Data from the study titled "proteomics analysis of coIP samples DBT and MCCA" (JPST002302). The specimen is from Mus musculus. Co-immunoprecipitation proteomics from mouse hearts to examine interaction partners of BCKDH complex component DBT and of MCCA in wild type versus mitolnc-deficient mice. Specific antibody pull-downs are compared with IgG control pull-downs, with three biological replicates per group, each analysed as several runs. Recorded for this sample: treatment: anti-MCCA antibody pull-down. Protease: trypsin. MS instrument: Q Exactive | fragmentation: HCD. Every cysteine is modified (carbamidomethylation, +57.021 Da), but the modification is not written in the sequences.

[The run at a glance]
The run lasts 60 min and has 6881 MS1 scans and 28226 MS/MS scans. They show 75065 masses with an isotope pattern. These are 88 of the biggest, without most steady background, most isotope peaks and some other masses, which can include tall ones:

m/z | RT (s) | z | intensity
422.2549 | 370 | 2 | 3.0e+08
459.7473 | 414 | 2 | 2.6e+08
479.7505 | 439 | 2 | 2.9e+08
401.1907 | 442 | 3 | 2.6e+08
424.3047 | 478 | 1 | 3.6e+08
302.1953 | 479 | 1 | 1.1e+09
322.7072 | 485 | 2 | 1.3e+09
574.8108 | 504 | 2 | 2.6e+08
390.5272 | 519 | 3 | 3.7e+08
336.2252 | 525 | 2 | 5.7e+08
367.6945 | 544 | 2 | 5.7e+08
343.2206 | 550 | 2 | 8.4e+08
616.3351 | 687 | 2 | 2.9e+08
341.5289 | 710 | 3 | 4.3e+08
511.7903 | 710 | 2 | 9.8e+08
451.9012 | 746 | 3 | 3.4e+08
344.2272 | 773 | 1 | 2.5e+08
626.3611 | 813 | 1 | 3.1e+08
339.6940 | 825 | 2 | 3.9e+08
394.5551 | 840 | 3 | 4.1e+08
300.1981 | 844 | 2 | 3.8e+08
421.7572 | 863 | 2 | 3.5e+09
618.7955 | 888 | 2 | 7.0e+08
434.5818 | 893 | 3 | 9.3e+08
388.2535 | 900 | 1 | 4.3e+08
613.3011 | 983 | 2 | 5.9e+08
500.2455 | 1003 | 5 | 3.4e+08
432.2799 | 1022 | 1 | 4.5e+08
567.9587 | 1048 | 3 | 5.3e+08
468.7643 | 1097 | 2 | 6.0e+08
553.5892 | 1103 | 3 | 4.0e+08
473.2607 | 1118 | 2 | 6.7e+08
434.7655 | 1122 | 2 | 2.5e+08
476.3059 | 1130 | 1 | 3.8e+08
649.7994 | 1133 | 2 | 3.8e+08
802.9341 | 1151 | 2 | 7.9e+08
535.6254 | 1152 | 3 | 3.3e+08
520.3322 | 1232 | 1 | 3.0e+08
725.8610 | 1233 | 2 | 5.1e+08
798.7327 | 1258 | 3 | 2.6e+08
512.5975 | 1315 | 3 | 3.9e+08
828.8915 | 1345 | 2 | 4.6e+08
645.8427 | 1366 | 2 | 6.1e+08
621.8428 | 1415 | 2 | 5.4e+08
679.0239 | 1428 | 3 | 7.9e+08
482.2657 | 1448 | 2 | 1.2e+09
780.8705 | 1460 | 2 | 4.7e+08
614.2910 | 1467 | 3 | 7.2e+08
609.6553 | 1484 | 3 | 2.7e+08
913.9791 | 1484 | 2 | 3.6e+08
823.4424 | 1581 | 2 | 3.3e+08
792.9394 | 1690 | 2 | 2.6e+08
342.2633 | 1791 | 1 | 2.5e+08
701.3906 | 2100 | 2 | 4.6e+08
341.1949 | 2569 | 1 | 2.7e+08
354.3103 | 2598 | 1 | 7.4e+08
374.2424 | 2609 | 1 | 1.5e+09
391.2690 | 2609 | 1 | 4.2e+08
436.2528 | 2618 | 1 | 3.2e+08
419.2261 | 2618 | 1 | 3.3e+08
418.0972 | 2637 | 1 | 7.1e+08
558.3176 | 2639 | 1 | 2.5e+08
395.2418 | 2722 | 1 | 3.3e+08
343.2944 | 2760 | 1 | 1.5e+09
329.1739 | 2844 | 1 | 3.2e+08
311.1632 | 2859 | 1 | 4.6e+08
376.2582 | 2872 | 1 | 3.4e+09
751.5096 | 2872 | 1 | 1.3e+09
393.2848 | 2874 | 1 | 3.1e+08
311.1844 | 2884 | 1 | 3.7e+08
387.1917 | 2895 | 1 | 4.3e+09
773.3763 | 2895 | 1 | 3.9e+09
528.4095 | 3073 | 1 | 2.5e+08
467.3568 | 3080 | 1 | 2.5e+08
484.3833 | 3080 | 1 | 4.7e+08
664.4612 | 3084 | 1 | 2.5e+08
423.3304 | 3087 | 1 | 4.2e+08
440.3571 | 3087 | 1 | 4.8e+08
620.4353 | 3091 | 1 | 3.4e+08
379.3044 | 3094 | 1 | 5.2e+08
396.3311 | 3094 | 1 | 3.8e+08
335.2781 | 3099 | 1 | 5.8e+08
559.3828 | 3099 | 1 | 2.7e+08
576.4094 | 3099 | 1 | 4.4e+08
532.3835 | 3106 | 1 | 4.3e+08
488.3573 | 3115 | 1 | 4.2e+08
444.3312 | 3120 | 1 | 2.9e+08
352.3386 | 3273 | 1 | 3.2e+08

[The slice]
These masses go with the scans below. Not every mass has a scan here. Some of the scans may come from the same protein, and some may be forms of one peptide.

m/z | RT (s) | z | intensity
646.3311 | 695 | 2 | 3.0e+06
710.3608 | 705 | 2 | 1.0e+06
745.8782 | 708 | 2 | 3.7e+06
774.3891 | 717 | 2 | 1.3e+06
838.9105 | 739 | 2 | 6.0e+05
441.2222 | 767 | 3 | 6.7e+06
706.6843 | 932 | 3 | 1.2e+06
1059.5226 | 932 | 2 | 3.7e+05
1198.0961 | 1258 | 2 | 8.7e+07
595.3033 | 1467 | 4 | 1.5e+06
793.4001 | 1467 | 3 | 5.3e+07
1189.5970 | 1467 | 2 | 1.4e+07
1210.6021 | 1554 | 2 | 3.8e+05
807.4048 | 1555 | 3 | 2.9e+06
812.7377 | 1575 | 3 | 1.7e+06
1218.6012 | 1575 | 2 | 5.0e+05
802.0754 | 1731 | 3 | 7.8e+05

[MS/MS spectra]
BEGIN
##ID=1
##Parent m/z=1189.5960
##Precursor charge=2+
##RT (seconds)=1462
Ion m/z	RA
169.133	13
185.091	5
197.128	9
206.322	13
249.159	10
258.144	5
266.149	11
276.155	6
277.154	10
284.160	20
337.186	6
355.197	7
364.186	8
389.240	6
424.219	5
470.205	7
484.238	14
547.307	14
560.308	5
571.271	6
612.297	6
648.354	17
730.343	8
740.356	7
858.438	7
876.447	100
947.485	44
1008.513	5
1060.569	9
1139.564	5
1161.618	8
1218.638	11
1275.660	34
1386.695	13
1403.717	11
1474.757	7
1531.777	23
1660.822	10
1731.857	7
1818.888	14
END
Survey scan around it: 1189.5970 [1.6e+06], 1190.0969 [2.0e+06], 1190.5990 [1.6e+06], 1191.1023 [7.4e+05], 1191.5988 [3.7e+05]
Marked peaks:
y8: 876.447
y9: 947.485
y13: 1275.660
y16: 1531.777
SPV internal: 284.160
y6: 648.354
y5: 547.307
y19: 1818.888
PVSAE internal: 484.238
PV-CO internal: 169.133
y14-NH3: 1386.695
y14: 1403.717
y12: 1218.638
SPV-H2O internal: 266.149
a2: 249.159
y17: 1660.822
b2: 277.154
PV internal: 197.128
y10: 1060.569
y11: 1161.618
b3: 364.186
PVSA internal: 355.197
y8-H2O: 858.438
y18: 1731.857
y15: 1474.757
y2: 276.155
y3: 389.240
y2-H2O: 258.144
SP internal: 185.091
b5: 560.308
Proposed peptides:
1) YLSPVSAEGAQGGTIAPMTGTIEK (99%)
Protein: Methylcrotonoyl-CoA carboxylase subunit alpha, mitochondrial (Mccc1, Q99MR8)

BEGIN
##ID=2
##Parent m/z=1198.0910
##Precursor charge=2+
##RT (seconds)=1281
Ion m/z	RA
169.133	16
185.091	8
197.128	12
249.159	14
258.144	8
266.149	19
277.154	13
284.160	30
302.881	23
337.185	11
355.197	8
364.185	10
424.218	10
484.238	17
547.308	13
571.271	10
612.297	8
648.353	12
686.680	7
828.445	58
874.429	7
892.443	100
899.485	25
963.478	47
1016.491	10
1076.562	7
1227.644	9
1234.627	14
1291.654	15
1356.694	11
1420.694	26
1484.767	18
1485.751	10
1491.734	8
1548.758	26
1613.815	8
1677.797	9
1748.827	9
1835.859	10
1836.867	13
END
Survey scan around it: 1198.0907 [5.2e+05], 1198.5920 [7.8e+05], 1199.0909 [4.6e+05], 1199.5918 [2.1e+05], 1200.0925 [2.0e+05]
Relative to scan 1, this peptide measures about 16.99 Da heavier. Shared peaks include that scan's b2, b3, y5 and y6. Shifted by that mass: scan 1's y14 to 1420.694, y15 to 1491.734, y16 to 1548.758, y17 to 1677.797, y18 to 1748.827.
Marked peaks:
y8: 892.443
y8-CH4SO: 828.445
y9: 963.478
SPV internal: 284.160
y14: 1420.694
y16: 1548.758
y9-CH4SO: 899.485
SPV-H2O internal: 266.149
PVSAE internal: 484.238
PV-CO internal: 169.133
y13: 1291.654
y12: 1234.627
a2: 249.159
y19 isotope: 1836.867
b2: 277.154
y5: 547.308
y6: 648.353
PV internal: 197.128
y14-CH4SO: 1356.694
y21²⁺: 1016.491
b3: 364.185
y19: 1835.859
y18: 1748.827
y17: 1677.797
y2-H2O: 258.144
y15: 1491.734
PVSA internal: 355.197
SP internal: 185.091
y10: 1076.562
y8-H2O: 874.429
Proposed peptides:
1) YLSPVSAEGAQ(deam)GGTIAPM(ox)TGTIEK (95%)
Protein: Methylcrotonoyl-CoA carboxylase subunit alpha, mitochondrial (Mccc1, Q99MR8)

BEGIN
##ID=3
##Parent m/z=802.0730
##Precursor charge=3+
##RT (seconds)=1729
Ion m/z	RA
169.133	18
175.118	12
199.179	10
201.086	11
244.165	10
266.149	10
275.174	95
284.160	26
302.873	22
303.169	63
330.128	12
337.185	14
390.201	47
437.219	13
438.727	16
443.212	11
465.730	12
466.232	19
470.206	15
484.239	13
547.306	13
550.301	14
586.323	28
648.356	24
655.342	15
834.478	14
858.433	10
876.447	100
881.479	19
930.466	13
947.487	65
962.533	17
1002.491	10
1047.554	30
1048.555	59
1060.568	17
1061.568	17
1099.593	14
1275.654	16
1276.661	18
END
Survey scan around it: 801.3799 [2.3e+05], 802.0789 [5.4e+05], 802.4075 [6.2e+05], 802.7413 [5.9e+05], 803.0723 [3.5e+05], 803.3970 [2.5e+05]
Marked peaks:
y8: 876.447
a2: 275.174
y9: 947.487
b2: 303.169
b3: 390.201
b5: 586.323
SPV internal: 284.160
y6: 648.356
y13 isotope: 1276.661
y10 isotope: 1061.568
y10: 1060.568
y8²⁺: 438.727
y13: 1275.654
b6-H2O: 655.342
PVSAE internal: 484.239
y5: 547.306
y9-NH3²⁺: 465.730
AE internal: 201.086
y8-H2O: 858.433
SPV-H2O internal: 266.149
Proposed peptides:
1) (+26)-YLSPVSAEGAQGGTIAPMTGTIEK (40%)
2) none of these (60%)
Protein: Methylcrotonoyl-CoA carboxylase subunit alpha, mitochondrial (Mccc1, Q99MR8), if the peptide is right

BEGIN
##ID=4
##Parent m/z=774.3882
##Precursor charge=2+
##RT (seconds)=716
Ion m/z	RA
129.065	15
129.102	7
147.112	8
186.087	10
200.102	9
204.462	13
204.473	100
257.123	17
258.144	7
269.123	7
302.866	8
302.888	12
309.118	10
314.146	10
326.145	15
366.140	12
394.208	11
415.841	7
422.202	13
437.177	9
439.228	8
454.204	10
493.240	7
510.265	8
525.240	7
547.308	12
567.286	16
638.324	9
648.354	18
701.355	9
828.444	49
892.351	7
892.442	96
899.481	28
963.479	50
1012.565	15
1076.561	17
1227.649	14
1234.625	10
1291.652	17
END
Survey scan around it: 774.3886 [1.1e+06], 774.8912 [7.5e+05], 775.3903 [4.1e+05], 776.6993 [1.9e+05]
Against scan 2, this peptide measures about 847.41 Da lighter. Recurring here: scan 2's y5, y6, y8, y9, y10, y12 and y13.
Marked peaks:
y8: 892.442
y9: 963.479
y8-CH4SO: 828.444
y9-CH4SO: 899.481
y6: 648.354
y13: 1291.652
y10: 1076.561
b3: 257.123
b7-H2O: 567.286
b2: 129.065
y10-CH4SO: 1012.565
y13-CH4SO: 1227.649
y5: 547.308
b6-H2O: 454.204
y12: 1234.625
QG internal: 186.087
b4: 314.146
AQ internal: 200.102
y14-H2O²⁺: 701.355
b8-H2O: 638.324
y1: 147.112
y1-H2O: 129.102
y2-H2O: 258.144
Proposed peptides:
1) GAQGGTIAPM(ox)TGTIEK (98%)
Protein: Methylcrotonoyl-CoA carboxylase subunit alpha, mitochondrial (Mccc1, Q99MR8)

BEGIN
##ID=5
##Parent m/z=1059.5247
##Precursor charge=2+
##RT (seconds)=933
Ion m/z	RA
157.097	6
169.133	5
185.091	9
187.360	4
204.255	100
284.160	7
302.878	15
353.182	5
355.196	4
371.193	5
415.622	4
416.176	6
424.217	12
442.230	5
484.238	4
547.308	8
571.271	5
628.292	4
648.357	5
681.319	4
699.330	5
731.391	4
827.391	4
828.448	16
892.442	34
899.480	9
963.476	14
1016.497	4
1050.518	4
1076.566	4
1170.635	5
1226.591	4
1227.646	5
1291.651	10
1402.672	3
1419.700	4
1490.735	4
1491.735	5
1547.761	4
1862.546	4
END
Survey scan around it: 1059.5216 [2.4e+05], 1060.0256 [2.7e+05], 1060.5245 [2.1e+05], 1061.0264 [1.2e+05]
Against scan 4, the neutral mass is about 570.27 Da heavier. Recurring here: that scan's y5, y6, y8, y9, y10 and y13. Shifted by that mass: scan 4's b2 to 699.330 (b8 here), b3 to 827.391 (b9 here).
Marked peaks:
y8: 892.442
y8-CH4SO: 828.448
y9: 963.476
b5-H2O: 424.217
y13: 1291.651
y9-CH4SO: 899.480
b2: 185.091
y5: 547.308
b3: 284.160
a2: 157.097
b4: 371.193
b6: 571.271
b4-H2O: 353.182
y12-CH4SO: 1170.635
b8: 699.330
b5: 442.230
y15 isotope: 1491.735
y6: 648.357
b9: 827.391
y10: 1076.566
precursor-H2O²⁺: 1050.518
b14: 1226.591
y14: 1419.700
y15: 1490.735
b7: 628.292
y16: 1547.761
b8-H2O: 681.319
PVSA internal: 355.196
y7-CH4SO: 731.391
PVSAE internal: 484.238
y14-NH3: 1402.672
Proposed peptides:
1) SPVSAEGAQGGTIAPM(ox)TGTIEK (98%)
Protein: Methylcrotonoyl-CoA carboxylase subunit alpha, mitochondrial (Mccc1, Q99MR8)

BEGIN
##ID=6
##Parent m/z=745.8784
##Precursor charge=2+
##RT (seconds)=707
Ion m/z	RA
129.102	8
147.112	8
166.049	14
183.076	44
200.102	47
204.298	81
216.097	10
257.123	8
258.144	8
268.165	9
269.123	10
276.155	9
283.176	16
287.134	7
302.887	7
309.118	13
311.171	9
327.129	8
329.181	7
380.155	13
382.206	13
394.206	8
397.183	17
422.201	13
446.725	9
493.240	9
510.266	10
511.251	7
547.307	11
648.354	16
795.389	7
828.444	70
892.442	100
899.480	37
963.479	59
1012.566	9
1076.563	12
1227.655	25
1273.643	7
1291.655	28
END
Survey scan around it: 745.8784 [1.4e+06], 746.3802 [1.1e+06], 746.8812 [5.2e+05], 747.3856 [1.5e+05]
Relative to scan 4, this peptide measures about 57.02 Da lighter. Recurring here: that scan's y1, y5, y6, y8, y9, y10 and y13. Moved by the same mass: that scan's b3 to 200.102 (b2 here), b4 to 257.123 (b3 here).
Marked peaks:
y8: 892.442
y8-CH4SO: 828.444
y9: 963.479
b2: 200.102
b2-NH3: 183.076
y9-CH4SO: 899.480
y13: 1291.655
y13-CH4SO: 1227.655
b5-H2O: 397.183
y6: 648.354
y10: 1076.563
y5: 547.307
GGT internal: 216.097
b6-H2O: 510.266
y8²⁺: 446.725
y2: 276.155
y10-CH4SO: 1012.566
y1-H2O: 129.102
y2-H2O: 258.144
y1: 147.112
b3: 257.123
y7: 795.389
b6-NH3: 511.251
GGTI internal: 329.181
y13-H2O: 1273.643
Proposed peptides:
1) AQGGTIAPM(ox)TGTIEK (99%)
Protein: Methylcrotonoyl-CoA carboxylase subunit alpha, mitochondrial (Mccc1, Q99MR8)

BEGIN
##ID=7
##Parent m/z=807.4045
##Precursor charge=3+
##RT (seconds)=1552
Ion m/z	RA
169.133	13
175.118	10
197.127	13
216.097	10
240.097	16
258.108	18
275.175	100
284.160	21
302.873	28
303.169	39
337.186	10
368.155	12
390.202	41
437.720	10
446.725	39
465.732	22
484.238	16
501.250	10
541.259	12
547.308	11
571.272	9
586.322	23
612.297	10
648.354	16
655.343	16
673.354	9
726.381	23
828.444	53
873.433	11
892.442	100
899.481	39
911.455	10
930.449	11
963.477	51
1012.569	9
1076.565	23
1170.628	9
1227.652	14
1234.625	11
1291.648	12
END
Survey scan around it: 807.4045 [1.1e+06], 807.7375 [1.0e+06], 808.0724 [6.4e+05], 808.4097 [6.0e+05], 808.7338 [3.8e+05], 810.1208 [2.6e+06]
Against scan 2, this peptide measures about 25.02 Da heavier. Recurring here: scan 2's y5, y6, y8, y9, y10, y12 and y13.
Marked peaks:
a2: 275.175
y8: 892.442
y8-CH4SO: 828.444
y9: 963.477
b3: 390.202
b2: 303.169
y9-CH4SO: 899.481
y8²⁺: 446.725
b5: 586.322
y10: 1076.565
b7-H2O: 726.381
SPV internal: 284.160
AEG internal: 258.108
PVSAE internal: 484.238
AEG-H2O internal: 240.097
b6-H2O: 655.343
y6: 648.354
y13-CH4SO: 1227.652
PV-CO internal: 169.133
PV internal: 197.127
PVSAEG internal: 541.259
y13: 1291.648
y12: 1234.625
b9: 930.449
b8: 873.433
y5: 547.308
GGT internal: 216.097
y8-H2O²⁺: 437.720
b6: 673.354
y10-CH4SO: 1012.569
y12-CH4SO: 1170.628
Proposed peptides:
1) (+26)-YLSPVSAEGAQGGTIAPM(ox)TGTIEK (90%)
Protein: Methylcrotonoyl-CoA carboxylase subunit alpha, mitochondrial (Mccc1, Q99MR8)

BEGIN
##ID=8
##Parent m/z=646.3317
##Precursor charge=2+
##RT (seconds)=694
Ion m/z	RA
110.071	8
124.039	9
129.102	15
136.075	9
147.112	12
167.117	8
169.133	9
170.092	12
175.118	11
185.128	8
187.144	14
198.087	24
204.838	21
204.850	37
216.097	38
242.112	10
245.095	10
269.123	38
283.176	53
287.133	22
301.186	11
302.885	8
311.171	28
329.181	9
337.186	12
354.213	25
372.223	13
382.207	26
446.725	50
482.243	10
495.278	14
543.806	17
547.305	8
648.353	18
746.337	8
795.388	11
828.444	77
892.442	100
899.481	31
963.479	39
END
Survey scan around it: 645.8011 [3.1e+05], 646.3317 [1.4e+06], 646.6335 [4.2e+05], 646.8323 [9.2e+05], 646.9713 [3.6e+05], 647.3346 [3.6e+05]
Relative to scan 6, the neutral mass is about 199.09 Da lighter. Recurring here: scan 6's y1, y5, y6, y7, y8, y8²⁺ and y9.
Marked peaks:
y8: 892.442
y8-CH4SO: 828.444
y8²⁺: 446.725
y9: 963.479
b3: 216.097
y9-CH4SO: 899.481
b4-H2O: 311.171
b5-H2O: 382.207
b3-H2O: 198.087
y6: 648.353
y1-H2O: 129.102
y1: 147.112
a4: 301.186
y7: 795.388
PM(ox) internal: 245.095
y9²⁺: 482.243
b4: 329.181
y5: 547.305
IA internal: 185.128
Proposed peptides:
1) GGTIAPM(ox)TGTIEK (99%)
Protein: Methylcrotonoyl-CoA carboxylase subunit alpha, mitochondrial (Mccc1, Q99MR8)

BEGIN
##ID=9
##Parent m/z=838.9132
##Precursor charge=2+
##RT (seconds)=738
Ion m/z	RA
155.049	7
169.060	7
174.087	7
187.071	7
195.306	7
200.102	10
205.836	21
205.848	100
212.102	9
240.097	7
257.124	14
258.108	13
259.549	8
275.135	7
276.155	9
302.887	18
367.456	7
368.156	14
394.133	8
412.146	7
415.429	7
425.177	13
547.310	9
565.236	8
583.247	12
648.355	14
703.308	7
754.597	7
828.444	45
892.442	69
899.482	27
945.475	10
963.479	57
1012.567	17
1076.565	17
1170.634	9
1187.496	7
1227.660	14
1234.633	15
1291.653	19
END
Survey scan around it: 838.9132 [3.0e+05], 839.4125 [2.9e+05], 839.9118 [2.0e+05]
Against scan 4, the neutral mass is about 129.05 Da heavier. Recurring here: that scan's y5, y6, y8, y9, y10, y12 and y13. Moved by the same mass: that scan's b2 to 258.108 (b3 here), y1 to 276.155 (y2 here).
Marked peaks:
y8: 892.442
y9: 963.479
y8-CH4SO: 828.444
y9-CH4SO: 899.482
y13: 1291.653
y10-CH4SO: 1012.567
y10: 1076.565
y12: 1234.633
b4-H2O: 368.156
y6: 648.355
GAQ internal: 257.124
y13-CH4SO: 1227.660
b5-H2O: 425.177
b3: 258.108
b7-H2O: 583.247
AQ internal: 200.102
y9-H2O: 945.475
y12-CH4SO: 1170.634
y2: 276.155
y5: 547.310
b3-H2O: 240.097
b2: 187.071
b2-H2O: 169.060
Proposed peptides:
1) EGAQGGTIAPM(ox)TGTIEK (98%)
Protein: Methylcrotonoyl-CoA carboxylase subunit alpha, mitochondrial (Mccc1, Q99MR8)

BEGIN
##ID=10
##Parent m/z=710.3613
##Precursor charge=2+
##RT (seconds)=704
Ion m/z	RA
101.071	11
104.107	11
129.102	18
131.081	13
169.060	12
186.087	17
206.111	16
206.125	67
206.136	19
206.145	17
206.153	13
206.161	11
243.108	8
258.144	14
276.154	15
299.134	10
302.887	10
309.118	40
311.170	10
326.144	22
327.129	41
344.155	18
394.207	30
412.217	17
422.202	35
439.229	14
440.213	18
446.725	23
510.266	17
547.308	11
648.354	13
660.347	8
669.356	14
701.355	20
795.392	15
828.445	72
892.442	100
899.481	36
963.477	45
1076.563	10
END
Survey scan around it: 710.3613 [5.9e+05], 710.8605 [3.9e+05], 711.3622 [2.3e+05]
Relative to scan 6, this peptide measures about 71.03 Da lighter. Recurring here: scan 6's y2, y5, y6, y7, y8, y8²⁺, y9 and y10. Moved by the same mass: that scan's b3 to 186.087 (b2 here).
Marked peaks:
y8: 892.442
y8-CH4SO: 828.445
y9: 963.477
b4-NH3: 327.129
y9-CH4SO: 899.481
y8²⁺: 446.725
b4-H2O: 326.144
precursor-H2O²⁺: 701.355
b5-NH3: 440.213
b4: 344.155
y1-H2O: 129.102
b2: 186.087
b6-H2O: 510.266
y7: 795.392
y2: 276.154
y2-H2O: 258.144
b5-H2O: 439.229
y6: 648.354
b2-NH3: 169.060
a1: 101.071
y5: 547.308
y10: 1076.563
b3: 243.108
Proposed peptides:
1) QGGTIAPM(ox)TGTIEK (99%)
Protein: Methylcrotonoyl-CoA carboxylase subunit alpha, mitochondrial (Mccc1, Q99MR8)

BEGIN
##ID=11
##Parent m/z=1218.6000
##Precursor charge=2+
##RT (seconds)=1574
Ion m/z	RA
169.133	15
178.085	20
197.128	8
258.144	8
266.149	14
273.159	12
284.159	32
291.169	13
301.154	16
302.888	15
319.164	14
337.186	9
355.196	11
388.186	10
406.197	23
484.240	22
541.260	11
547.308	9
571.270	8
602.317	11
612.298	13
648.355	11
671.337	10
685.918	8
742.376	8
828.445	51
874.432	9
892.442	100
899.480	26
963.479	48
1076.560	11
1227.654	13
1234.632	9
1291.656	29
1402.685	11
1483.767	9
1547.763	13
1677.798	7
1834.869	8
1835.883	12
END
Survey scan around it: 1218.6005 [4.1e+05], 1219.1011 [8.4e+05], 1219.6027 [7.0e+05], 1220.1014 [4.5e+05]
Against scan 7, the neutral mass is about 15.99 Da heavier. Shared peaks include that scan's y5, y6, y8, y9, y10, y12 and y13. Shifted by that mass: scan 7's b2 to 319.164, b3 to 406.197, b5 to 602.317.
Marked peaks:
y8: 892.442
y8-CH4SO: 828.445
y9: 963.479
SPV internal: 284.159
y13: 1291.656
y9-CH4SO: 899.480
b3: 406.197
PVSAE internal: 484.240
a1: 178.085
b2-H2O: 301.154
PV-CO internal: 169.133
SPV-H2O internal: 266.149
b2: 319.164
y13-CH4SO: 1227.654
a2: 291.169
y16: 1547.763
y19 isotope: 1835.883
y14-NH3: 1402.685
y6: 648.355
b5: 602.317
y10: 1076.560
PVSA internal: 355.196
PVSAEG internal: 541.260
b6-H2O: 671.337
b3-H2O: 388.186
y12: 1234.632
y18²⁺: 874.432
y5: 547.308
y16-CH4SO: 1483.767
y2-H2O: 258.144
b7-H2O: 742.376
y19: 1834.869
PV internal: 197.128
Proposed peptides:
1) (ac)-YLSPVSAEGAQGGTIAPM(ox)TGTIEK (85%)
2) none of these (15%)
Protein: Methylcrotonoyl-CoA carboxylase subunit alpha, mitochondrial (Mccc1, Q99MR8)

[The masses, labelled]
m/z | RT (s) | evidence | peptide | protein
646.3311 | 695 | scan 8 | GGTIAPM(ox)TGTIEK | Mccc1
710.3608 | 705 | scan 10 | QGGTIAPM(ox)TGTIEK | Mccc1
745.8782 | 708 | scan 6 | AQGGTIAPM(ox)TGTIEK | Mccc1
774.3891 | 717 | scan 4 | GAQGGTIAPM(ox)TGTIEK | Mccc1
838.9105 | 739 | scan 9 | EGAQGGTIAPM(ox)TGTIEK | Mccc1
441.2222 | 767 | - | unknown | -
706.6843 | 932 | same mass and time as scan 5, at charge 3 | SPVSAEGAQGGTIAPM(ox)TGTIEK | Mccc1
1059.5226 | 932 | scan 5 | SPVSAEGAQGGTIAPM(ox)TGTIEK | Mccc1
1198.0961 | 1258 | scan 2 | YLSPVSAEGAQ(deam)GGTIAPM(ox)TGTIEK | Mccc1
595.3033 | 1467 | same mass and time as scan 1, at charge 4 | YLSPVSAEGAQGGTIAPMTGTIEK | Mccc1
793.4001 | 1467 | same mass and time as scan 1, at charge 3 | YLSPVSAEGAQGGTIAPMTGTIEK | Mccc1
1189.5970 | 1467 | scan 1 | YLSPVSAEGAQGGTIAPMTGTIEK | Mccc1
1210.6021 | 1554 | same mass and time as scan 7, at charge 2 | (+26)-YLSPVSAEGAQGGTIAPM(ox)TGTIEK | Mccc1
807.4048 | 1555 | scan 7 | (+26)-YLSPVSAEGAQGGTIAPM(ox)TGTIEK | Mccc1
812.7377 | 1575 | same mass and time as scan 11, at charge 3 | (ac)-YLSPVSAEGAQGGTIAPM(ox)TGTIEK | Mccc1
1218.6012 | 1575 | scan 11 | (ac)-YLSPVSAEGAQGGTIAPM(ox)TGTIEK | Mccc1
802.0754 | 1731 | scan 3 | (+26)-YLSPVSAEGAQGGTIAPMTGTIEK (only a guess) | Mccc1, if the peptide is right

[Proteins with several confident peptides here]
- Scans 1, 2, 4, 5, 6, 7, 8, 9, 10 and 11: 7 peptides of Methylcrotonoyl-CoA carboxylase subunit alpha, mitochondrial (Mccc1, Q99MR8). These scans cover residues 632-655 of its 717 residues. Scan 3 may belong here too.